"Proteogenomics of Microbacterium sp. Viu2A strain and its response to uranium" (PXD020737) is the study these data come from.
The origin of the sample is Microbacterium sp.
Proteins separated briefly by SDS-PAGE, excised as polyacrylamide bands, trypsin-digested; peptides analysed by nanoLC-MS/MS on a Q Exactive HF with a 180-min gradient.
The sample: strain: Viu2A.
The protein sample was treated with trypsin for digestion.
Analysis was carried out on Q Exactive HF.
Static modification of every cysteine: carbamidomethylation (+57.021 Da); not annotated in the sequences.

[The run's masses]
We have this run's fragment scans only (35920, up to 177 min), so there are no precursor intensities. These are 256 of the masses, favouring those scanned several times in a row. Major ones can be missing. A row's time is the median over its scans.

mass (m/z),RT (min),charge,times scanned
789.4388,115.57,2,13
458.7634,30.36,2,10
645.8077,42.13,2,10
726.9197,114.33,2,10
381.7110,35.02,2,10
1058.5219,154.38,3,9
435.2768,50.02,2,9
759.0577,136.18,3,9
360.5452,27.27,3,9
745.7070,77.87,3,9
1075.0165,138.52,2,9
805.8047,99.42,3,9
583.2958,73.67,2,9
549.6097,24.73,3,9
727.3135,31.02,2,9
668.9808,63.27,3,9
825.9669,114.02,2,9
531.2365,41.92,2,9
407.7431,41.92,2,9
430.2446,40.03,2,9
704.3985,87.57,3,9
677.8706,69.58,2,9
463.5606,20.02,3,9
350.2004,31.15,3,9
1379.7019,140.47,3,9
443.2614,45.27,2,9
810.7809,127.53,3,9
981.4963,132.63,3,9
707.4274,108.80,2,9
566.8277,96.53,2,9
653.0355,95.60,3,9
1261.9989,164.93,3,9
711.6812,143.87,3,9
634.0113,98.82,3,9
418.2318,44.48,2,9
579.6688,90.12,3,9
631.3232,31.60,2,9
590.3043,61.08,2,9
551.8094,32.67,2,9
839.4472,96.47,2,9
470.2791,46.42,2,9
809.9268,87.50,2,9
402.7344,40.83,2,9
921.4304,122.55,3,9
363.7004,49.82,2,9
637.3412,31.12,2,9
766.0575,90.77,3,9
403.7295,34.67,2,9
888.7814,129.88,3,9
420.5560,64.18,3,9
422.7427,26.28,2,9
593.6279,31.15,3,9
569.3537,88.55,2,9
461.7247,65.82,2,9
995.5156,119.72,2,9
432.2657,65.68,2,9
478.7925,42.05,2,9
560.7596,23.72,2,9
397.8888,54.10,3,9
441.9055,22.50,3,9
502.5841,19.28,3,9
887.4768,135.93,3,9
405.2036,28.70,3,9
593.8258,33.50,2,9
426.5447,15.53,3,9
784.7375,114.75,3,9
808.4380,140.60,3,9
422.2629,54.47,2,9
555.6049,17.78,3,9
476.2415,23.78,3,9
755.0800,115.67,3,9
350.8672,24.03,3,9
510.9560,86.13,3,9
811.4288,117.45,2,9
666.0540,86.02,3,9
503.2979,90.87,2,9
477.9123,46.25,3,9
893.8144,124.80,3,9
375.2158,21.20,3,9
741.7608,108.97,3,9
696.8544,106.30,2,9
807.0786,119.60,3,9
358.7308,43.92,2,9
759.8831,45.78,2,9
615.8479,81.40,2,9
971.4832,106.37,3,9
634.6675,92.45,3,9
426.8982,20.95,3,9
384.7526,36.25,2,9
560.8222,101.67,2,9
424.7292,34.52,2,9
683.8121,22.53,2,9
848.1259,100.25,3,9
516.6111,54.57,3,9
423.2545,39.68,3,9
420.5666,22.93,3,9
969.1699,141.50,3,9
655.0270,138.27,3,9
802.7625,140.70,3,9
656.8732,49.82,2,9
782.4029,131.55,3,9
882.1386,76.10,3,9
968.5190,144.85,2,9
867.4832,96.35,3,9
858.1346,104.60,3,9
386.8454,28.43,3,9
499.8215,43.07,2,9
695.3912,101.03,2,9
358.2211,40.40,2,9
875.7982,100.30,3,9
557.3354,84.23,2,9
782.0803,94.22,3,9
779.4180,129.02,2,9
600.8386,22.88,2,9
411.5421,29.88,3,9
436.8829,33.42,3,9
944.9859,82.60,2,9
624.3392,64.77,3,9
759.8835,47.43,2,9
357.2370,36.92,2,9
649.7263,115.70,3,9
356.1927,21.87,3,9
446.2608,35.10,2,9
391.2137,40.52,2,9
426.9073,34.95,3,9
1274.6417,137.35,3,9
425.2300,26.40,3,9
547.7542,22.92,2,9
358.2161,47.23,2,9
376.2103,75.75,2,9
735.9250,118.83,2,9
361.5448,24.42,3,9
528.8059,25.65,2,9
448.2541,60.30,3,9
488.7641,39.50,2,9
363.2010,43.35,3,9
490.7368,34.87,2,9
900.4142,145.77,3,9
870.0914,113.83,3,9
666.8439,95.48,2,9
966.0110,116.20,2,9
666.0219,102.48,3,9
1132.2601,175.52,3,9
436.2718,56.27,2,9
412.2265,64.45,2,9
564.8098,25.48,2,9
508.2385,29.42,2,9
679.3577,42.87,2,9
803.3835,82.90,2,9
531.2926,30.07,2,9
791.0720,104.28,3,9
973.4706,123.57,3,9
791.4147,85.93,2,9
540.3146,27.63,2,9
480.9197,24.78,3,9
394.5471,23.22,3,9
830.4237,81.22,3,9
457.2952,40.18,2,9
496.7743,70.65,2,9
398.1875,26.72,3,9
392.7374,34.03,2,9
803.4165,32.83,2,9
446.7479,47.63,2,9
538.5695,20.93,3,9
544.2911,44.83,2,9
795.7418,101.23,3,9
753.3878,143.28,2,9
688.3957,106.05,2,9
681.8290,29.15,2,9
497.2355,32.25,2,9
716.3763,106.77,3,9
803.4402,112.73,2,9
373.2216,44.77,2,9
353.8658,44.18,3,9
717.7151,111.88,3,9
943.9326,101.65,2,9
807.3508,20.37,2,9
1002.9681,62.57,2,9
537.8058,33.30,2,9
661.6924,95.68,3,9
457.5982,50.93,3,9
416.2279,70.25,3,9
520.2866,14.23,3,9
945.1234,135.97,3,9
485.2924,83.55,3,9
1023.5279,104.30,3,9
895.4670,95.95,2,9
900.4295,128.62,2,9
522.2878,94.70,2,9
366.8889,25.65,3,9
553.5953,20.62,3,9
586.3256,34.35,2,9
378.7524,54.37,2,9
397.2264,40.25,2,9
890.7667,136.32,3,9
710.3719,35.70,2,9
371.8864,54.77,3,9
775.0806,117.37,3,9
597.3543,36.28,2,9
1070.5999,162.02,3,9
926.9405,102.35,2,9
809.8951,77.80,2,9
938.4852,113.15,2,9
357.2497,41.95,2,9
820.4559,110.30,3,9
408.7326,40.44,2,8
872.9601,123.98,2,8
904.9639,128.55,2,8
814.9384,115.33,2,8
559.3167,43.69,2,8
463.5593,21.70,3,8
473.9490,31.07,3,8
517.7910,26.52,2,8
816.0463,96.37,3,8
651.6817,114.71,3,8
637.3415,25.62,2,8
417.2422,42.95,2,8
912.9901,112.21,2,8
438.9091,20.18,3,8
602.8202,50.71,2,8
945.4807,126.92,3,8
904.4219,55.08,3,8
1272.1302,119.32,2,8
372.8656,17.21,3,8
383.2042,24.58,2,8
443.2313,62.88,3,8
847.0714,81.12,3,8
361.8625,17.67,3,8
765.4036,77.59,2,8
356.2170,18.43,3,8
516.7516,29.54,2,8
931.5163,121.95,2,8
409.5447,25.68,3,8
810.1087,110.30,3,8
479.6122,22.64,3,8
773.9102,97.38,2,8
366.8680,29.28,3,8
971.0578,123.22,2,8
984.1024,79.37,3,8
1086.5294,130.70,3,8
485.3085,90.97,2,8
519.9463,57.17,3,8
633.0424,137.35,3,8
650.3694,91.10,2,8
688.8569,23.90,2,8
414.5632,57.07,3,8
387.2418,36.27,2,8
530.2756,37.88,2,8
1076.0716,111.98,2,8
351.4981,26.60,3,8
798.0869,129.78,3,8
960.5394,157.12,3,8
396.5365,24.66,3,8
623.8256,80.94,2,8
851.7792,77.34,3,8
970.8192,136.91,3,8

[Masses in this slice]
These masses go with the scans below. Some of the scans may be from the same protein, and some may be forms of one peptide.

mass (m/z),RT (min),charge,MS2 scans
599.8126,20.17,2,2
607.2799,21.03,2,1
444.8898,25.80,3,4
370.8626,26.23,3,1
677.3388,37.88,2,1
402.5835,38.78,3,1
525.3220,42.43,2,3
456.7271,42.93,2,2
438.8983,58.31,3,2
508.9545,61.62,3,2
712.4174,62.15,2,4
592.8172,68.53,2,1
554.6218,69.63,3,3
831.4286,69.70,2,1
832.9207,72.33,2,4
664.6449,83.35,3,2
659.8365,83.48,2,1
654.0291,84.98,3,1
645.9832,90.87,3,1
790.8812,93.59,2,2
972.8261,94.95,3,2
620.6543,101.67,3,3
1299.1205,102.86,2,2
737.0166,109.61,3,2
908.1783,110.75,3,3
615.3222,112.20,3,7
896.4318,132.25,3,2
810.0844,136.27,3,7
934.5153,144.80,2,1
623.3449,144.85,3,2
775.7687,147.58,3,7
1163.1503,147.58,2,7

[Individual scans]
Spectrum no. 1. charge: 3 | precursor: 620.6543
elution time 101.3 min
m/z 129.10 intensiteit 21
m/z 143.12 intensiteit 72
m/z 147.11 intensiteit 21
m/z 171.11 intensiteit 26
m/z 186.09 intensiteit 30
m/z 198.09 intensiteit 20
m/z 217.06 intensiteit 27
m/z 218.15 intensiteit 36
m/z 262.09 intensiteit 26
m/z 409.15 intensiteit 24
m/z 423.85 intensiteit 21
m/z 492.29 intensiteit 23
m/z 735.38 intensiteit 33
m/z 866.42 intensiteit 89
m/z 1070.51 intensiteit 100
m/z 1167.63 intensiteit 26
Proposed peptide: M[Oxidation]NFGQVLETHLGWIAK (0.90)
Fragment ions: 218.15 -> y(2), 262.09 -> b(2), 1167.63 -> y(10), 409.15 -> b(3), 129.10 -> y(1)-H2O, 147.11 -> y(1), 198.09 -> b(2)-CH4SO

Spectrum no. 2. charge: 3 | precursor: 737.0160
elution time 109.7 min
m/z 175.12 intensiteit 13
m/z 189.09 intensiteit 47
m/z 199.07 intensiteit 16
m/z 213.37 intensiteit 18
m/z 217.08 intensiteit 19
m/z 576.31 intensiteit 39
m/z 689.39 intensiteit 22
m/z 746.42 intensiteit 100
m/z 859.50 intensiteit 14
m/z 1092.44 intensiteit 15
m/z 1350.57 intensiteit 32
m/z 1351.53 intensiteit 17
Proposed peptide: DTDDEAFRAAEELGINISSR (0.90)
Fragment ions: 746.42 -> y(7), 189.09 -> a(2), 576.31 -> y(5), 1350.57 -> b(12), 689.39 -> y(6), 217.08 -> b(2), 199.07 -> b(2)-H2O, 1092.44 -> b(10), 859.50 -> y(8), 175.12 -> y(1)

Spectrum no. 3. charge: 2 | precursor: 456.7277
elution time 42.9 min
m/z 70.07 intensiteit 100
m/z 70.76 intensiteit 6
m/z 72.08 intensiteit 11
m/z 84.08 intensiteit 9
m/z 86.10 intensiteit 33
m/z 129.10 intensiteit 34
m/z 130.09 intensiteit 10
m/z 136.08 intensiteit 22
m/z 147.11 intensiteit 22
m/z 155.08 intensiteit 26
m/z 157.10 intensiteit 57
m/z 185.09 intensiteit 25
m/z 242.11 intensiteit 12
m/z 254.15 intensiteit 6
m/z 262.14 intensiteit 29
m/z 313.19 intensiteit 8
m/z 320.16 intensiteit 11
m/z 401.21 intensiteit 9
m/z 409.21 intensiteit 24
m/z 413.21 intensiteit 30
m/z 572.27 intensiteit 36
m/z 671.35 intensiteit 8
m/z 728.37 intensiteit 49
Proposed peptide: SPGVYFDK (0.99)
Fragment ions: 70.07 -> imm. P, 157.10 -> a(2), 728.37 -> y(6), 572.27 -> y(4), 129.10 -> y(1)-H2O, 413.21 -> y(7)^2, 262.14 -> y(2), 155.08 -> internal PG, 185.09 -> b(2), 409.21 -> y(3), 147.11 -> y(1), 136.08 -> imm. Y, 242.11 -> b(3), 320.16 -> internal GVY, 72.08 -> imm. V, 130.09 -> y(1)-NH3, 84.08 -> imm. K-NH3, 671.35 -> y(5), 254.15 -> internal PGV

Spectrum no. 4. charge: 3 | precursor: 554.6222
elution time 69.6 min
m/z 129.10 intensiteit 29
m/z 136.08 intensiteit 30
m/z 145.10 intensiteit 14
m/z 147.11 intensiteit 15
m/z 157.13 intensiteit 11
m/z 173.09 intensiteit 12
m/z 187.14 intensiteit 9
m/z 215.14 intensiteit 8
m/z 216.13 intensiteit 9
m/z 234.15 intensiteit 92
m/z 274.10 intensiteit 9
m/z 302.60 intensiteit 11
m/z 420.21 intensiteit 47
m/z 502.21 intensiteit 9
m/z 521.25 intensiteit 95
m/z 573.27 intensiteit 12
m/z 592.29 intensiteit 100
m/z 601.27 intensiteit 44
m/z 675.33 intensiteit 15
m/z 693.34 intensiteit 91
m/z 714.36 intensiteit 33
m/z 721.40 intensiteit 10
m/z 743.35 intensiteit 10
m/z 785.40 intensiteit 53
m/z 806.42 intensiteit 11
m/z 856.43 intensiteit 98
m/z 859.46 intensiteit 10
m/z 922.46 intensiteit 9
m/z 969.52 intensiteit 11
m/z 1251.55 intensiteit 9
Proposed peptide: GGYSHVIAALTATGESK (0.99)
Fragment ions: 592.29 -> y(6), 856.43 -> b(9), 521.25 -> y(5), 234.15 -> y(2), 693.34 -> y(7), 785.40 -> b(8), 420.21 -> y(4), 601.27 -> b(6), 714.36 -> b(7), 136.08 -> imm. Y, 129.10 -> y(1)-H2O, 147.11 -> y(1), 675.33 -> y(7)-H2O, 173.09 -> y(3)-H2O^2, 573.27 -> a(6), 969.52 -> b(10), 806.42 -> y(8), 859.46 -> y(9)-H2O, 187.14 -> internal LT-CO, 274.10 -> internal GES, 502.21 -> b(5), 216.13 -> y(2)-H2O, 215.14 -> internal LT

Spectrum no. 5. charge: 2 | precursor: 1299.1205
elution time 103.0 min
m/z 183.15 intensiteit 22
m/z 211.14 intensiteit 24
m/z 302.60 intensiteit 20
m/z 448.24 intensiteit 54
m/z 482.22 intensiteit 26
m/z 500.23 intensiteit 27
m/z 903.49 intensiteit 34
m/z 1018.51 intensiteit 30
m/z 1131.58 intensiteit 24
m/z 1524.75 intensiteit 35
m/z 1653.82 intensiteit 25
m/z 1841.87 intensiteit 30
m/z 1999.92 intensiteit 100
Proposed peptide: SDSPLVGTGMEGYTAIDAGDVITAEK (0.60); else anything else (0.40)
Fragment ions: 448.24 -> y(4), 903.49 -> y(9), 1018.51 -> y(10), 500.23 -> b(5), 482.22 -> b(5)-H2O, 1131.58 -> y(11), 211.14 -> internal PL, 183.15 -> internal PL-CO

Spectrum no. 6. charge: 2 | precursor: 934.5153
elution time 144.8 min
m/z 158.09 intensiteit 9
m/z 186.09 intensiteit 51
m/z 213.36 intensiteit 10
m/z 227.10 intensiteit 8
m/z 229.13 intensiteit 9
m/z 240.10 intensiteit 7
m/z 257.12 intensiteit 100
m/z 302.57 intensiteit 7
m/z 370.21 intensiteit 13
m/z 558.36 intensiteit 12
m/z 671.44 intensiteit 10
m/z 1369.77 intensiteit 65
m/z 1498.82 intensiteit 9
Proposed peptide: NAAIEPEIMDLIAVLQK (0.90)
Fragment ions: 257.12 -> b(3), 1369.77 -> y(12), 186.09 -> b(2), 370.21 -> b(4), 558.36 -> y(5), 671.44 -> y(6), 229.13 -> a(3), 158.09 -> a(2), 1498.82 -> y(13), 227.10 -> internal EP, 240.10 -> b(3)-NH3

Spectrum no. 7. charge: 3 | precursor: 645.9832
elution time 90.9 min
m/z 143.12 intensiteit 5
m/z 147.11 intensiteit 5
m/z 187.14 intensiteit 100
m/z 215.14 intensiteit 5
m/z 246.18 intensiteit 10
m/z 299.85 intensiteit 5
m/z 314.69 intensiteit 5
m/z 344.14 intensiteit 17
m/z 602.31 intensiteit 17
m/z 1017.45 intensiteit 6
Proposed peptide: TIDDILFTYDHPGSDVK (0.90)
Fragment ions: 187.14 -> a(2), 602.31 -> y(6), 344.14 -> internal IDD, 246.18 -> y(2), 1017.45 -> y(9), 215.14 -> b(2), 147.11 -> y(1)

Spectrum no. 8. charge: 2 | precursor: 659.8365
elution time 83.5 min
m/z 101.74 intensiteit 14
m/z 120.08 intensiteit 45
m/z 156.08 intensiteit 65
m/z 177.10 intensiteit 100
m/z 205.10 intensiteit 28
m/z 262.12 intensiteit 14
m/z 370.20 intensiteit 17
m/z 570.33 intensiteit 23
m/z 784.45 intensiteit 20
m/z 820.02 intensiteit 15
Proposed peptide: GFGSGETISLTLH (0.99)
Fragment ions: 177.10 -> a(2), 156.08 -> y(1), 120.08 -> imm. F, 205.10 -> b(2), 570.33 -> y(5), 784.45 -> y(7), 370.20 -> y(3), 262.12 -> b(3)

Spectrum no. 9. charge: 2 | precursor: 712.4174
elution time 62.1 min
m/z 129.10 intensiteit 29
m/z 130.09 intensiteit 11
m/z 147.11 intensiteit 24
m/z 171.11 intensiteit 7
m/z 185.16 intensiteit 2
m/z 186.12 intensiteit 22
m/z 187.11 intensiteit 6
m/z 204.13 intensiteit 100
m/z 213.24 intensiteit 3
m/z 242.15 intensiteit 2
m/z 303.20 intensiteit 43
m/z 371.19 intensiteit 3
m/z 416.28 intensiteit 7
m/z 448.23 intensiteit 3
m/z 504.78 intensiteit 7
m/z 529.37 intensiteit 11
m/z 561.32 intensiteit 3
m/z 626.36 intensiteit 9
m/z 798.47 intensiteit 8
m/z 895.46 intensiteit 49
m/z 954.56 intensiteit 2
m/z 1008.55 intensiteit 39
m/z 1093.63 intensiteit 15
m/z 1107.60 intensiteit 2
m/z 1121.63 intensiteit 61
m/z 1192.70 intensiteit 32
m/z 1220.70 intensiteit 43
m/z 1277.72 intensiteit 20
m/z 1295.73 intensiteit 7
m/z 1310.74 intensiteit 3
Proposed peptide: IGAEVRPGDILVGK (0.99)
Fragment ions: 204.13 -> y(2), 1121.63 -> b(11), 895.46 -> b(9), 1220.70 -> b(12), 303.20 -> y(3), 1008.55 -> b(10), 1192.70 -> a(12), 129.10 -> y(1)-H2O, 147.11 -> y(1), 186.12 -> y(2)-H2O, 1277.72 -> b(13), 1093.63 -> a(11), 130.09 -> y(1)-NH3, 529.37 -> y(5), 626.36 -> b(6), 798.47 -> y(8), 171.11 -> b(2), 416.28 -> y(4), 504.78 -> b(10)^2, 187.11 -> y(2)-NH3, 1310.74 -> y(13), 448.23 -> b(9)^2, 371.19 -> b(4), 561.32 -> b(11)^2, 954.56 -> y(9), 242.15 -> b(3)

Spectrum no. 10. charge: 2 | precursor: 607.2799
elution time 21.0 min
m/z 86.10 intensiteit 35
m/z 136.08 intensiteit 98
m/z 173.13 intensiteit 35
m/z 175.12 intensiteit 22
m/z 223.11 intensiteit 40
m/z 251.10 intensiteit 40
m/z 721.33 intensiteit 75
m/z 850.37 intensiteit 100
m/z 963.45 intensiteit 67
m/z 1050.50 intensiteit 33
Proposed peptide: YSIEECKER (0.99)
Fragment ions: 850.37 -> y(6), 136.08 -> imm. Y, 721.33 -> y(5), 963.45 -> y(7), 251.10 -> b(2), 223.11 -> a(2), 86.10 -> imm. L/I, 1050.50 -> y(8), 175.12 -> y(1)

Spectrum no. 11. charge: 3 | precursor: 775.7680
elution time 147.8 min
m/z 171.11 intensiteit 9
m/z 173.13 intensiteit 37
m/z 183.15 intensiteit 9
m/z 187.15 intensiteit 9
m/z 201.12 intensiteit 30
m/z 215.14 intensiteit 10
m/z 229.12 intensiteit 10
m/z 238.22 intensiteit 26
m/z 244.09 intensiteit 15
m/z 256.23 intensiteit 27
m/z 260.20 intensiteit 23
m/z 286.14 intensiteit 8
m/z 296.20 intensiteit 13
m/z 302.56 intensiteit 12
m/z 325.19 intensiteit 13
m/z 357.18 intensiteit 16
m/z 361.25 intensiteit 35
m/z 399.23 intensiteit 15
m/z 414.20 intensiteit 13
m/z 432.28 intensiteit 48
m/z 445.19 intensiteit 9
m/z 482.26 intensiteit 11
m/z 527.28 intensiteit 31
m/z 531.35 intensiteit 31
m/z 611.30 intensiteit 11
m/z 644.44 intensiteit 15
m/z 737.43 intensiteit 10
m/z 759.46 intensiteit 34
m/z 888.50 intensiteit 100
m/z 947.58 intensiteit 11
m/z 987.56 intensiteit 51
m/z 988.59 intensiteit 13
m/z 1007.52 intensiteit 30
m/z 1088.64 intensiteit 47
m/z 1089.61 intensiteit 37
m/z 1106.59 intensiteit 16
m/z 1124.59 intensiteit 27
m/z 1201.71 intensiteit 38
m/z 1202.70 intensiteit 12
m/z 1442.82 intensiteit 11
Proposed peptide: LGLDQPLNSSVLTVEDIVATIK (0.99)
Fragment ions: 888.50 -> y(8), 987.56 -> y(9), 432.28 -> y(4), 1088.64 -> y(10), 1201.71 -> y(11), 173.13 -> internal TV-CO, 361.25 -> y(3), 759.46 -> y(7), 527.28 -> b(5), 531.35 -> y(5), 1007.52 -> b(10)-H2O, 201.12 -> internal TV, 1124.59 -> b(11), 260.20 -> y(2), 1106.59 -> y(21)^2, 357.18 -> internal LDQ, 399.23 -> b(4), 644.44 -> y(6), 244.09 -> internal DQ, 414.20 -> internal GLDQ, 325.19 -> internal PLN, 737.43 -> b(7), 215.14 -> internal LT, 229.12 -> internal LD, 187.15 -> internal LT-CO, 171.11 -> b(2), 286.14 -> internal GLD

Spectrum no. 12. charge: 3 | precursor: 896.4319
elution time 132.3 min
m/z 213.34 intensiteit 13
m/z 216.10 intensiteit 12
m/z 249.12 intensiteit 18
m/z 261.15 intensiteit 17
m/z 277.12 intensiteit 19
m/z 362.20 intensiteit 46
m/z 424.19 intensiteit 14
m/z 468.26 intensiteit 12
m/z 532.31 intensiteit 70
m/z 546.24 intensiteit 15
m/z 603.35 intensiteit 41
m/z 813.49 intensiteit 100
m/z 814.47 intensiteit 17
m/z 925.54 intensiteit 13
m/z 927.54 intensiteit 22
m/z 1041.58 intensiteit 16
Proposed peptide: EFFGTSQLSQFMDQNNPLAGLTNK (0.90)
Fragment ions: 813.49 -> y(8), 532.31 -> y(5), 362.20 -> y(3), 603.35 -> y(6), 277.12 -> b(2), 249.12 -> a(2), 261.15 -> y(2), 1041.58 -> y(10), 424.19 -> b(3), 216.10 -> internal SQ

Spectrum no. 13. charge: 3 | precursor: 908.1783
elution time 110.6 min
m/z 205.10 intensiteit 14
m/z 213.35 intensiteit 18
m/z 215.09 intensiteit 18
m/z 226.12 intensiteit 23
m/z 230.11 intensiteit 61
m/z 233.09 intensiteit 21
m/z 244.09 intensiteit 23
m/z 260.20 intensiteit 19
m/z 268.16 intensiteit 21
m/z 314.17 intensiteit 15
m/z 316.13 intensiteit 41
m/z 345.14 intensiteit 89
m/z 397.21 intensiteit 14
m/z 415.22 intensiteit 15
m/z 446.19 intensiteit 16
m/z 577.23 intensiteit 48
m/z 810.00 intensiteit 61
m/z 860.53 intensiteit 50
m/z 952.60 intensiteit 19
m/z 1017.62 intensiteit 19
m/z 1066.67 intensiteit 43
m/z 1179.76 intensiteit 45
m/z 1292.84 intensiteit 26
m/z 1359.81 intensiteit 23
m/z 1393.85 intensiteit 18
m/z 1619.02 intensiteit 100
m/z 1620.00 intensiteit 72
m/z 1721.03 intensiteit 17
Proposed peptide: MTTQDIEAITPQTLINVRPVVAAIK (0.90)
Fragment ions: 1619.02 -> y(15), 345.14 -> internal TQD, 810.00 -> y(15)^2, 230.11 -> internal TQ, 860.53 -> y(16)^2, 577.23 -> b(5), 1179.76 -> y(11), 1066.67 -> y(10), 316.13 -> b(3)-H2O, 1292.84 -> y(12), 226.12 -> internal PQ, 244.09 -> internal QD, 233.09 -> b(2), 260.20 -> y(2), 215.09 -> b(2)-H2O, 446.19 -> internal TTQD, 415.22 -> internal EAIT, 314.17 -> internal IEA, 205.10 -> a(2)

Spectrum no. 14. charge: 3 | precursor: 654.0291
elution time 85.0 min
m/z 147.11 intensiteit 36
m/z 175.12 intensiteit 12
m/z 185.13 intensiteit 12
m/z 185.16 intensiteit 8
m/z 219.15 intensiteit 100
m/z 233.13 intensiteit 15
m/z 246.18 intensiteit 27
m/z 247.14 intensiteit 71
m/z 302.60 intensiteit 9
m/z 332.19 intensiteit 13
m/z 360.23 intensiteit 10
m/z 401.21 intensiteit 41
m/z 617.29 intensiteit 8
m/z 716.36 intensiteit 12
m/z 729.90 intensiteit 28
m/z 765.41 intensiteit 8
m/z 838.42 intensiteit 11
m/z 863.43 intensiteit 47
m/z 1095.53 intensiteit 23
Proposed peptide: VFLAAPTSSDERLDLVVK (0.90)
Fragment ions: 219.15 -> a(2), 247.14 -> b(2), 147.11 -> y(1), 729.90 -> y(13)^2, 246.18 -> y(2), 332.19 -> internal FLA, 185.13 -> internal LA, 360.23 -> b(3), 765.41 -> y(14)^2
Probably mixed in: FDKGYINPYFVTDPER/3 at m/z 654.32, with 175.12 -> y(1), 401.21 -> y(3), 617.29 -> y(5), 716.36 -> y(6), 863.43 -> y(7)

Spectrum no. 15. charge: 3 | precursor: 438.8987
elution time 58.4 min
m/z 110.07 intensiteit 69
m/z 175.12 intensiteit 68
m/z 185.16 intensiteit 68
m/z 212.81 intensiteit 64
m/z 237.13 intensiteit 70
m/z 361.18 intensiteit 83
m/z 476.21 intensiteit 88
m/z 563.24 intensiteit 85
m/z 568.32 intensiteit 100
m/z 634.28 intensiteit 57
Proposed peptide: VHIFAIASDGER (0.99)
Fragment ions: 568.32 -> b(5), 476.21 -> y(4), 563.24 -> y(5), 361.18 -> y(3), 237.13 -> b(2), 110.07 -> imm. H, 175.12 -> y(1), 634.28 -> y(6)

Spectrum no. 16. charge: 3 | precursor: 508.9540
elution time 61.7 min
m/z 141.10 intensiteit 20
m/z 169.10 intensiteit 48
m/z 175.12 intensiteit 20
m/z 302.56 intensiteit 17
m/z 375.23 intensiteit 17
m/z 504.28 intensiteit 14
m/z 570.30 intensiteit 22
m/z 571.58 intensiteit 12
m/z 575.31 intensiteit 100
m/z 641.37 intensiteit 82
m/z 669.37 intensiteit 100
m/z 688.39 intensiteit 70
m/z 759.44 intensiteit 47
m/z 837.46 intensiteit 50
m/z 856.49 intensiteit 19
Proposed peptide: ALRDGGVPALAEVTR (0.99)
Fragment ions: 575.31 -> y(5), 669.37 -> b(7), 641.37 -> a(7), 688.39 -> y(6), 837.46 -> b(9), 169.10 -> internal PA, 759.44 -> y(7), 570.30 -> b(6), 175.12 -> y(1), 141.10 -> internal PA-CO, 856.49 -> y(8), 375.23 -> y(3), 504.28 -> y(4)

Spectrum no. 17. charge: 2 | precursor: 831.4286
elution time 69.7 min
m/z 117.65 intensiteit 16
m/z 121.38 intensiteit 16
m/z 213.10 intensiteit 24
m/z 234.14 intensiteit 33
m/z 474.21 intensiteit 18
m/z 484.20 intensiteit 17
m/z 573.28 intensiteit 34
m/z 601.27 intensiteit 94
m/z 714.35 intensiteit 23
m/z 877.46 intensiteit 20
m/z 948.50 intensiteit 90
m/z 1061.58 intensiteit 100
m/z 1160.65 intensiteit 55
Same neutral mass as scan 4, at another charge and at about the same time. Shared peaks include that scan's b(6), b(7) and y(2).
Proposed peptide: GGYSHVIAALTATGESK (0.90)
Fragment ions: 1061.58 -> y(11), 601.27 -> b(6), 948.50 -> y(10), 1160.65 -> y(12), 573.28 -> a(6), 234.14 -> y(2), 714.35 -> b(7), 877.46 -> y(9)

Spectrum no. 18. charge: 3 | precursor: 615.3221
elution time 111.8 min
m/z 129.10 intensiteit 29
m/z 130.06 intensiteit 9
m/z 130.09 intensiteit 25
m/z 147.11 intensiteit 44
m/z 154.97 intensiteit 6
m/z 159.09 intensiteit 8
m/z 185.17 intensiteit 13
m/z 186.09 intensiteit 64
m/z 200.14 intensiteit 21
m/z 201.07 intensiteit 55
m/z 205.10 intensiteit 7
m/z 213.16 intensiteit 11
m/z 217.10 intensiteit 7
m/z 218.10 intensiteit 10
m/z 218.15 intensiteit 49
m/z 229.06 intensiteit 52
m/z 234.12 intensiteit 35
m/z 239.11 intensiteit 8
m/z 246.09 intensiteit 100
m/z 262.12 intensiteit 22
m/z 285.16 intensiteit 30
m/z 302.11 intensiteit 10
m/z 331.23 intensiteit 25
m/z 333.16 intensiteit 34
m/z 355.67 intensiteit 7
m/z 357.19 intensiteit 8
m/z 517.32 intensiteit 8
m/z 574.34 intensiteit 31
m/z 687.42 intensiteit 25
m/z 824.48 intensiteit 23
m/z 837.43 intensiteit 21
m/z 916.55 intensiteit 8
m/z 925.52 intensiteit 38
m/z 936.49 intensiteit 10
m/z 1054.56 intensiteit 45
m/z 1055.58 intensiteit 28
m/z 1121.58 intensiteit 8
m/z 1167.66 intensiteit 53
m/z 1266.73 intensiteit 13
Against scan 1, the neutral mass is about 16.00 Da lighter. The peaks in common include that scan's y(1) and y(2). Moved by the same mass: that scan's b(2) to 246.09.
Proposed peptide: MNFGQVLETHLGWIAK (0.99)
Fragment ions: 246.09 -> b(2), 186.09 -> internal GQ, 1167.66 -> y(10), 229.06 -> b(2)-NH3, 218.15 -> y(2), 1054.56 -> y(9), 147.11 -> y(1), 925.52 -> y(8), 234.12 -> internal NF-CO, 333.16 -> internal FGQ, 574.34 -> y(5), 285.16 -> internal GQV, 129.10 -> y(1)-H2O, 130.09 -> y(1)-NH3, 687.42 -> y(6), 331.23 -> y(3), 824.48 -> y(7), 262.12 -> internal NF, 200.14 -> y(2)-H2O, 1266.73 -> y(11), 185.17 -> internal VL-CO, 213.16 -> internal VL, 218.10 -> a(2), 159.09 -> imm. W, 517.32 -> y(4), 239.11 -> internal TH, 357.19 -> internal LGW, 205.10 -> internal FG

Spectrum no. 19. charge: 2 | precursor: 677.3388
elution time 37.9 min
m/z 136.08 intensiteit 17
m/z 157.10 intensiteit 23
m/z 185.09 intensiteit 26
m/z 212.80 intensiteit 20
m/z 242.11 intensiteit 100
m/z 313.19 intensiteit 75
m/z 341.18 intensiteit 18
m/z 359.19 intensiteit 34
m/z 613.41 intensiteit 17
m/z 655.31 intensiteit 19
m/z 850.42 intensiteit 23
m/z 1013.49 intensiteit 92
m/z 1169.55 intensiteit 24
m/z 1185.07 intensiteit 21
Relative to scan 3, the neutral mass is about 441.22 Da heavier. Recurring here: scan 3's b(2) and b(3). Moved by the same mass: that scan's y(3) to 850.42 (y(7) here), y(4) to 1013.49 (y(8) here).
Proposed peptide: SPGVYFDKTPDK (0.90)
Fragment ions: 242.11 -> b(3), 1013.49 -> y(8), 313.19 -> a(4), 359.19 -> y(3), 185.09 -> b(2), 157.10 -> a(2), 850.42 -> y(7), 341.18 -> b(4), 136.08 -> imm. Y

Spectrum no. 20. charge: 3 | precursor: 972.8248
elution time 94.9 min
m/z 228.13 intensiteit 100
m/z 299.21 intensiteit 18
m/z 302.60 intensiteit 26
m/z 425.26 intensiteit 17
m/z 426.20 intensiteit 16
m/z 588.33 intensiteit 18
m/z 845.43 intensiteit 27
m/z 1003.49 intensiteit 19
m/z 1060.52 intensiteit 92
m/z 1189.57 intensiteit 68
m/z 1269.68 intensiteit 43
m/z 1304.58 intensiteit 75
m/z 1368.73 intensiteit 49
Proposed peptide: AGVVSEVSADRVVVMLDEGGTQEYHLR (0.90)
Fragment ions: 228.13 -> b(3), 1060.52 -> y(9), 1304.58 -> y(11), 1189.57 -> y(10), 1269.68 -> b(13), 845.43 -> y(6), 1003.49 -> y(8), 588.33 -> y(4), 425.26 -> y(3)

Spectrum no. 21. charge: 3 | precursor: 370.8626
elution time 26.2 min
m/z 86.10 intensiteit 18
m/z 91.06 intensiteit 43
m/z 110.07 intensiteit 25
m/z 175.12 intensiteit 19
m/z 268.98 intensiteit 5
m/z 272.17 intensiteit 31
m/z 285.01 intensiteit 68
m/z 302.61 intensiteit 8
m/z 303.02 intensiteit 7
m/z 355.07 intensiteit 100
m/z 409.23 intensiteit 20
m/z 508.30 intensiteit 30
Proposed peptide: M[Oxidation]GADIVVHPR (0.90)
Fragment ions: 272.17 -> y(2), 508.30 -> y(4), 110.07 -> imm. H, 409.23 -> y(3), 175.12 -> y(1), 86.10 -> imm. L/I

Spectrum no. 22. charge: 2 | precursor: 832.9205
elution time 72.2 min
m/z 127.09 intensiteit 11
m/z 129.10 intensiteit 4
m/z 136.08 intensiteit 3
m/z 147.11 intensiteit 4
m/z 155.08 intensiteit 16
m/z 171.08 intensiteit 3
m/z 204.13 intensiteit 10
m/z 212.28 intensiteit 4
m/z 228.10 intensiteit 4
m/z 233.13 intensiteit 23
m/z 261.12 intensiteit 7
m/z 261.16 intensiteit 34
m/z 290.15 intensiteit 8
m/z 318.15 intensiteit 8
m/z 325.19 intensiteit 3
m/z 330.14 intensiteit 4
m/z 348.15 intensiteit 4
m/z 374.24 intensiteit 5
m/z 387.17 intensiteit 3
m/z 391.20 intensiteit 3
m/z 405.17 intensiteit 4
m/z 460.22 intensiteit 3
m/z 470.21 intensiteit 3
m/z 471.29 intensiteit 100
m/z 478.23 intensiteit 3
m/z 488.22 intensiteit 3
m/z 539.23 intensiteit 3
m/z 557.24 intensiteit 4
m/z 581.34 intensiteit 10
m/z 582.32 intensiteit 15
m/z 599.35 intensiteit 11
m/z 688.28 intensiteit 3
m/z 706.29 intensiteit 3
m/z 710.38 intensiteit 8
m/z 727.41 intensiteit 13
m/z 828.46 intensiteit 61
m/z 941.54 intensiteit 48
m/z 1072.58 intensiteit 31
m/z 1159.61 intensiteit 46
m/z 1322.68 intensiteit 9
Proposed peptide: STGPYSMITQQPLGGK (0.99)
Fragment ions: 471.29 -> y(5), 828.46 -> y(8), 941.54 -> y(9), 1159.61 -> y(11), 261.16 -> y(3), 1072.58 -> y(10), 233.13 -> internal PY-CO, 155.08 -> internal GP, 582.32 -> y(6)-NH3, 727.41 -> y(7), 599.35 -> y(6), 127.09 -> internal GP-CO, 204.13 -> y(2), 1322.68 -> y(12), 318.15 -> internal GPY, 261.12 -> internal PY, 374.24 -> y(4), 228.10 -> b(3)-H2O, 129.10 -> y(1)-H2O, 348.15 -> internal PYS, 330.14 -> internal PYS-H2O, 405.17 -> internal GPYS, 147.11 -> y(1), 706.29 -> b(7)-H2O, 171.08 -> b(2)-H2O, 488.22 -> b(5)-H2O, 136.08 -> imm. Y, 325.19 -> internal PLGG

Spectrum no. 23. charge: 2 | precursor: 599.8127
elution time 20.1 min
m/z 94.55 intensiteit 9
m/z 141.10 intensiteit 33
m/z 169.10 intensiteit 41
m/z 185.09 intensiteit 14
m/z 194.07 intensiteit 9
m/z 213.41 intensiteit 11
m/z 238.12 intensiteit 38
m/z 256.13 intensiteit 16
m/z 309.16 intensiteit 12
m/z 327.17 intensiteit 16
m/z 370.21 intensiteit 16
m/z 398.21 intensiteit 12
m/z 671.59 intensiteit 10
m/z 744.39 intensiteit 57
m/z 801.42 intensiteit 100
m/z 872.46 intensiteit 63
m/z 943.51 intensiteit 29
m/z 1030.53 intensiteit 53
Proposed peptide: APSAAGPTTVGNR (0.90)
Fragment ions: 801.42 -> y(8), 872.46 -> y(9), 744.39 -> y(7), 1030.53 -> y(11), 169.10 -> b(2), 238.12 -> b(3)-H2O, 141.10 -> a(2), 943.51 -> y(10), 256.13 -> b(3), 370.21 -> a(5), 327.17 -> b(4), 185.09 -> internal PS, 309.16 -> b(4)-H2O, 398.21 -> b(5)

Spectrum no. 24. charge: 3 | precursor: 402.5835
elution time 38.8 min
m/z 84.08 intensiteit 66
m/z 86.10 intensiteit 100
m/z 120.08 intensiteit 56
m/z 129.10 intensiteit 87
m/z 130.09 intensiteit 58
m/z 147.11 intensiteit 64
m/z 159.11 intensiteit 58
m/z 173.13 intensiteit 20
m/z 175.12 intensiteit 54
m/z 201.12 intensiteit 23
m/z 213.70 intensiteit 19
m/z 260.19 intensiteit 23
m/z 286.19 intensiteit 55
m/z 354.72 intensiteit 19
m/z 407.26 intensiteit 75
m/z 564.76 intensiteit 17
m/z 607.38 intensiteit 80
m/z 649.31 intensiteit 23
Proposed peptide: RKQSVTVFLK (0.90)
Fragment ions: 86.10 -> imm. L/I, 129.10 -> y(1)-H2O, 607.38 -> y(5), 407.26 -> y(3), 84.08 -> imm. K-NH3, 147.11 -> y(1), 130.09 -> y(1)-NH3, 120.08 -> imm. F, 260.19 -> y(2), 201.12 -> internal VT, 173.13 -> internal VT-CO

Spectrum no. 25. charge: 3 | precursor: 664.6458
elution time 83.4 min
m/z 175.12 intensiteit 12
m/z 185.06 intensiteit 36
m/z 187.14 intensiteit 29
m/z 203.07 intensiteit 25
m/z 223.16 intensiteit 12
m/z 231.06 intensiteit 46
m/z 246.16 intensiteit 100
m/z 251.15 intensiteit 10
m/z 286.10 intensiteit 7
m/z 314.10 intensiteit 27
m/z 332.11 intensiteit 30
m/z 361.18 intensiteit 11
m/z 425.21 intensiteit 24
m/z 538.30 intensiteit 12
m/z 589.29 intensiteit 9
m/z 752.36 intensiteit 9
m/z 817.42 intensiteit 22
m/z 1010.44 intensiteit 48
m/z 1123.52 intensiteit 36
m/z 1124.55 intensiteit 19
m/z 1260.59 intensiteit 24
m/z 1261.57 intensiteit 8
Proposed peptide: DDTLSSIHIEEYEVDAR (0.99)
Fragment ions: 246.16 -> y(2), 1010.44 -> y(8), 231.06 -> b(2), 1123.52 -> y(9), 332.11 -> b(3), 314.10 -> b(3)-H2O, 203.07 -> a(2), 1260.59 -> y(10), 425.21 -> internal SSIH, 223.16 -> internal IH-CO, 175.12 -> y(1), 361.18 -> y(3), 251.15 -> internal IH, 752.36 -> y(6), 589.29 -> y(5)

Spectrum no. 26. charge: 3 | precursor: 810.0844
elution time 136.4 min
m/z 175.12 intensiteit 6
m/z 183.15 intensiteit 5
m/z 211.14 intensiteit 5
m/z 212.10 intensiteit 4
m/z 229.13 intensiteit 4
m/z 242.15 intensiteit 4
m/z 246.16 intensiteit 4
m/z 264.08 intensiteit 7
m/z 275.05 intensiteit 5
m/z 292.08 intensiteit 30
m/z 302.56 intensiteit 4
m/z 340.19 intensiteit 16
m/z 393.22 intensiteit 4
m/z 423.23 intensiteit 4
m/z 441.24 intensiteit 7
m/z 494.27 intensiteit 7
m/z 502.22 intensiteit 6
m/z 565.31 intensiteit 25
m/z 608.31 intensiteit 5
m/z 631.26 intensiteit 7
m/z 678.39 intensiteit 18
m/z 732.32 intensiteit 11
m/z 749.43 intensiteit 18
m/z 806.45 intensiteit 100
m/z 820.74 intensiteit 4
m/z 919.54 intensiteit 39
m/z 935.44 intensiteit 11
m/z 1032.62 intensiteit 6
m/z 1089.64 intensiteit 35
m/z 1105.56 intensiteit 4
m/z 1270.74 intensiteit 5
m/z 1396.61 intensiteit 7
Proposed peptide: MCPIETPEGPNIGLIGALATFAR (0.99)
Fragment ions: 806.45 -> y(8), 919.54 -> y(9), 1089.64 -> y(11), 292.08 -> b(2), 565.31 -> y(5), 678.39 -> y(6), 749.43 -> y(7), 340.19 -> internal PIE, 732.32 -> b(6), 494.27 -> y(4), 1396.61 -> b(13), 631.26 -> b(5), 441.24 -> internal PIET, 264.08 -> a(2), 502.22 -> b(4), 175.12 -> y(1), 1032.62 -> y(10), 183.15 -> internal PI-CO, 211.14 -> internal PI, 246.16 -> y(2), 212.10 -> internal PN, 229.13 -> y(2)-NH3, 393.22 -> y(3), 242.15 -> internal IGA

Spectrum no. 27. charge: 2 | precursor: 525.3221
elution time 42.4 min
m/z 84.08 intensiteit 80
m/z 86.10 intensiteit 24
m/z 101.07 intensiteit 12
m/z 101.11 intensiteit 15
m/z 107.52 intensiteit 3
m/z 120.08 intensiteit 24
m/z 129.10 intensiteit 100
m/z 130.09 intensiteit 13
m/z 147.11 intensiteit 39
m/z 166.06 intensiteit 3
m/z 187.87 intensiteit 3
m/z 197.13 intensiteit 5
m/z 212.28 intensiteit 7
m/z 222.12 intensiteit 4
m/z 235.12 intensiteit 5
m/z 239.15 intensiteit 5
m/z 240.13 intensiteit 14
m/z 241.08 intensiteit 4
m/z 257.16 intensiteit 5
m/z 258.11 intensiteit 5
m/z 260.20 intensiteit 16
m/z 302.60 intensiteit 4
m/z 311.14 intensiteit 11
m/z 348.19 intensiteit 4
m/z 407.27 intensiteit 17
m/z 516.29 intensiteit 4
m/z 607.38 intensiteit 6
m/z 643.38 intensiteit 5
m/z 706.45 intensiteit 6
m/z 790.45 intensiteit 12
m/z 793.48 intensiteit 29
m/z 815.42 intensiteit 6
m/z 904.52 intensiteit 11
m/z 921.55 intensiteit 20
Against scan 24, this peptide measures about 156.10 Da lighter. The peaks in common include scan 24's y(1), y(2), y(3) and y(5).
Proposed peptide: KQSVTVFLK (0.99)
Fragment ions: 129.10 -> y(1)-H2O, 84.08 -> imm. K-NH3, 147.11 -> y(1), 793.48 -> y(7), 120.08 -> imm. F, 86.10 -> imm. L/I, 921.55 -> y(8), 407.27 -> y(3), 260.20 -> y(2), 101.11 -> a(1), 240.13 -> b(2)-NH3, 130.09 -> y(1)-NH3, 101.07 -> imm. Q, 790.45 -> b(7), 904.52 -> y(8)-NH3, 607.38 -> y(5), 706.45 -> y(6), 257.16 -> b(2), 239.15 -> b(2)-H2O, 643.38 -> b(6), 348.19 -> internal TVF

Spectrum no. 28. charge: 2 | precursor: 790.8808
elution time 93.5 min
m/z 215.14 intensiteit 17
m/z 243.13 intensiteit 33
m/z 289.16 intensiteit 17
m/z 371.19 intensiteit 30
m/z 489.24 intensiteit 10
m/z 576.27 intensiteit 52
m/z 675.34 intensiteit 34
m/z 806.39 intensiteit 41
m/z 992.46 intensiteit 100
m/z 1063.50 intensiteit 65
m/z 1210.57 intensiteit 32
Proposed peptide: LEQFAWMVSAENR (0.99)
Fragment ions: 992.46 -> y(8), 1063.50 -> y(9), 576.27 -> y(5), 806.39 -> y(7), 675.34 -> y(6), 243.13 -> b(2), 1210.57 -> y(10), 371.19 -> b(3), 215.14 -> a(2), 289.16 -> y(2), 489.24 -> y(4)

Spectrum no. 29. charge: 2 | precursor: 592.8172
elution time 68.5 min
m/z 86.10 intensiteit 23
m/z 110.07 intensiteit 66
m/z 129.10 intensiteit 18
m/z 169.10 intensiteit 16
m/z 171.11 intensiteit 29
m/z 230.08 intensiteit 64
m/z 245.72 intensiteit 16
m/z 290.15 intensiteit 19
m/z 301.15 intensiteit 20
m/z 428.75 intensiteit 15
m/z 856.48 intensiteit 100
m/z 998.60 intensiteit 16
Proposed peptide: DGGVPALAEVTR (0.60); else anything else (0.40)
Fragment ions: 856.48 -> y(8), 230.08 -> b(3), 86.10 -> imm. L/I, 169.10 -> internal PA, 428.75 -> y(8)^2

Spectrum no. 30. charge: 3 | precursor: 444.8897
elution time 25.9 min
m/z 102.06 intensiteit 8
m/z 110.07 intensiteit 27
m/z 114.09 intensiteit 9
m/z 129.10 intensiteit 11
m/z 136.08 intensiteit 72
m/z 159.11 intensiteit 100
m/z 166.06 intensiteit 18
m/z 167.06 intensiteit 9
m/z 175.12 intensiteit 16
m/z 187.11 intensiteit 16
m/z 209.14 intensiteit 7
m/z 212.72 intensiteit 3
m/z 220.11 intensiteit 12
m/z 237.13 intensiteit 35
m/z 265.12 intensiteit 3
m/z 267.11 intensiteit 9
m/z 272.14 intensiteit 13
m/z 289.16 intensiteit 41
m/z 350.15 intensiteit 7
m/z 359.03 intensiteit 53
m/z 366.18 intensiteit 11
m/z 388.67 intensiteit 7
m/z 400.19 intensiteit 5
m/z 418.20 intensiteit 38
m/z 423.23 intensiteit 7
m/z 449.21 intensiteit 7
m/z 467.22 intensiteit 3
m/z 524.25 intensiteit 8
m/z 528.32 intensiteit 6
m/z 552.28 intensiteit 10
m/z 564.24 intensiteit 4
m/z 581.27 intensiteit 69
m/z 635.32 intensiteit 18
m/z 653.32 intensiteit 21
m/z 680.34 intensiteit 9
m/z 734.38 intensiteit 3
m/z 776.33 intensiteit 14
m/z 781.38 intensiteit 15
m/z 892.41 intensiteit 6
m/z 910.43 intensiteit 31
Proposed peptide: SVVHETVYENR (0.99)
Fragment ions: 159.11 -> a(2), 136.08 -> imm. Y, 581.27 -> y(4), 289.16 -> y(2), 418.20 -> y(3), 237.13 -> internal VH, 910.43 -> y(7), 110.07 -> imm. H, 653.32 -> b(6), 635.32 -> b(6)-H2O, 175.12 -> y(1), 187.11 -> b(2), 781.38 -> y(6), 272.14 -> y(2)-NH3, 552.28 -> b(5), 267.11 -> internal HE, 680.34 -> y(5), 524.25 -> y(8)^2, 102.06 -> imm. E, 209.14 -> internal VH-CO, 423.23 -> b(4), 892.41 -> y(7)-H2O, 400.19 -> y(3)-H2O, 564.24 -> y(4)-NH3, 467.22 -> internal VHET, 734.38 -> b(7)-H2O

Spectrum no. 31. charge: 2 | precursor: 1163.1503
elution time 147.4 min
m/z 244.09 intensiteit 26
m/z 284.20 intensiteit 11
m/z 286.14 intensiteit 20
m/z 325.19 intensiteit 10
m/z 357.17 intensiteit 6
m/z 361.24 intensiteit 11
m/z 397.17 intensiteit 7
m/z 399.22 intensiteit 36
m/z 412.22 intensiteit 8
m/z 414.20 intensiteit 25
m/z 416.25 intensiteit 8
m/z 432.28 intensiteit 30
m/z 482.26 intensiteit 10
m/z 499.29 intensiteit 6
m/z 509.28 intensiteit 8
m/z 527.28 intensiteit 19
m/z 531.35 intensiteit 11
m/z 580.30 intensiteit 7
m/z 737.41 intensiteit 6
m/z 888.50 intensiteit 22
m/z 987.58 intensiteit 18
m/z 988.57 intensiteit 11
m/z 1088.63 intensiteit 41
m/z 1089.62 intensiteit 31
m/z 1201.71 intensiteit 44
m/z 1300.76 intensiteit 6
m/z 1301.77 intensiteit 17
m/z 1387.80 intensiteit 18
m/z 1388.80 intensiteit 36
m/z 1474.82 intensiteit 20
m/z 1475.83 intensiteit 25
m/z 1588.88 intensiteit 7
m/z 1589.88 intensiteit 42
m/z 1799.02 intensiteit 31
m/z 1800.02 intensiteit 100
The same neutral mass as scan 11, at another charge and at about the same time. Recurring here: that scan's b(7), y(3), y(4), y(5), y(8), y(9), y(10) and y(11).
Proposed peptide: LGLDQPLNSSVLTVEDIVATIK (0.99)
Fragment ions: 1201.71 -> y(11), 1088.63 -> y(10), 399.22 -> b(4), 1799.02 -> y(17), 432.28 -> y(4), 244.09 -> internal DQ, 414.20 -> internal GLDQ, 1475.83 -> y(14) isotope, 888.50 -> y(8), 286.14 -> internal GLD, 1474.82 -> y(14), 527.28 -> b(5), 1387.80 -> y(13), 987.58 -> y(9), 361.24 -> y(3), 284.20 -> b(3), 531.35 -> y(5), 325.19 -> internal PLN, 412.22 -> internal PLNS, 509.28 -> b(5)-H2O, 1588.88 -> y(15), 1300.76 -> y(12), 737.41 -> b(7)

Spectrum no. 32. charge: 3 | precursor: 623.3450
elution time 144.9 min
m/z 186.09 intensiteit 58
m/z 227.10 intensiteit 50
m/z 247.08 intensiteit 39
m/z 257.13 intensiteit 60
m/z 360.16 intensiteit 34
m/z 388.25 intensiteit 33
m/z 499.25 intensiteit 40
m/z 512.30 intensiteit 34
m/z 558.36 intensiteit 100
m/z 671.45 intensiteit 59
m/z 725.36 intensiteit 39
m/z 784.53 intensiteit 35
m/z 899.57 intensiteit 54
Same neutral mass as scan 6, in a different charge state and at about the same time. Recurring here: that scan's b(2), b(3), y(5) and y(6).
Proposed peptide: NAAIEPEIMDLIAVLQK (0.99)
Fragment ions: 558.36 -> y(5), 257.13 -> b(3), 671.45 -> y(6), 186.09 -> b(2), 227.10 -> internal EP, 499.25 -> b(5), 247.08 -> internal MD, 784.53 -> y(7), 360.16 -> internal IMD, 388.25 -> y(3)

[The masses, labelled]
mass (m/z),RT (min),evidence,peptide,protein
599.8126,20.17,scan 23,APSAAGPTTVGNR,ATP-binding protein (A0A4Y4B4Z1)
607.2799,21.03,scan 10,YSIEECKER,rpoB
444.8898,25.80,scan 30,SVVHETVYENR,murA
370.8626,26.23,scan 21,M[Oxidation]GADIVVHPR,murA
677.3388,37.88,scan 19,SPGVYFDKTPDK,rpoB
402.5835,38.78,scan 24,RKQSVTVFLK,rpoB
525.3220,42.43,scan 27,KQSVTVFLK,rpoB
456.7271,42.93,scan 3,SPGVYFDK,rpoB
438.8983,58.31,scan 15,VHIFAIASDGER,a variant or close relative of ATP-binding protein (A0A4Y4B4Z1)
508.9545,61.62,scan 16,ALRDGGVPALAEVTR,trpA
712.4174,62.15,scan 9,IGAEVRPGDILVGK,rpoB
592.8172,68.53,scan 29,DGGVPALAEVTR (uncertain),"trpA, if the peptide is right"
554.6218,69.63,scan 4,GGYSHVIAALTATGESK,murA
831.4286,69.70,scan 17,GGYSHVIAALTATGESK,murA
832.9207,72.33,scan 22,STGPYSMITQQPLGGK,rpoB
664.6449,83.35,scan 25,DDTLSSIHIEEYEVDAR,rpoB
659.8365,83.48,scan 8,GFGSGETISLTLH,ATP-binding protein (A0A4Y4B4Z1)
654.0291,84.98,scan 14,VFLAAPTSSDERLDLVVK,trpA
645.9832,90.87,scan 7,TIDDILFTYDHPGSDVK,ATP-binding protein (A0A4Y4B4Z1)
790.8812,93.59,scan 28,LEQFAWMVSAENR,DNA starvation/stationary phase protection protein (A0AAD3X3Y5)
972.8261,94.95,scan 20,AGVVSEVSADRVVVMLDEGGTQEYHLR,rpoB
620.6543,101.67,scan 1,M[Oxidation]NFGQVLETHLGWIAK,rpoB
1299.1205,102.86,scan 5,SDSPLVGTGMEGYTAIDAGDVITAEK (uncertain),"rpoB, if the peptide is right"
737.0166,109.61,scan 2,DTDDEAFRAAEELGINISSR,rpoB
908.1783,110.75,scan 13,MTTQDIEAITPQTLINVRPVVAAIK,rpoB
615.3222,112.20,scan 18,MNFGQVLETHLGWIAK,rpoB
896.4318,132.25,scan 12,EFFGTSQLSQFMDQNNPLAGLTNK,rpoB
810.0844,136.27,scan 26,MCPIETPEGPNIGLIGALATFAR,rpoB
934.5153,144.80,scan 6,NAAIEPEIMDLIAVLQK,murA
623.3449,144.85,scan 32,NAAIEPEIMDLIAVLQK,murA
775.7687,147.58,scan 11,LGLDQPLNSSVLTVEDIVATIK,rpoB
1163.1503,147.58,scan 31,LGLDQPLNSSVLTVEDIVATIK,rpoB

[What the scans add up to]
- Scans 1, 2, 3, 9, 10, 11, 12, 13, 18, 19, 20, 22, 24, 25, 26, 27 and 31: 15 peptides of DNA-directed RNA polymerase subunit beta (rpoB, A0AAD3X169, Microbacterium maritypicum). These scans cover residues 105-113, 170-181, 218-227, 308-329, 394-442, 473-495, 639-665, 736-752, 784-797, 919-934, 1035-1050 and 1139-1158 of its 1167 residues. Scan 5 may belong here too.
- Scans 4, 6, 17, 21, 30 and 32: 4 peptides of UDP-N-acetylglucosamine 1-carboxyvinyltransferase (murA, A0ACD4B1I0, Microbacterium maritypicum). These scans cover residues 207-223, 343-353, 363-372 and 410-426 of its 455 residues.
- Scans 7, 8, 15 and 23: 4 peptides of ATP-binding protein (MLI01_01390, A0A4Y4B4Z1, Microbacterium maritypicum) or of its close relatives.
- Scans 14 and 16: 2 peptides of Tryptophan synthase alpha chain (trpA, A0AAJ5VEB7, Microbacterium maritypicum). These scans cover residues 150-167 and 238-252 of its 267 residues. Scan 29 may belong here too.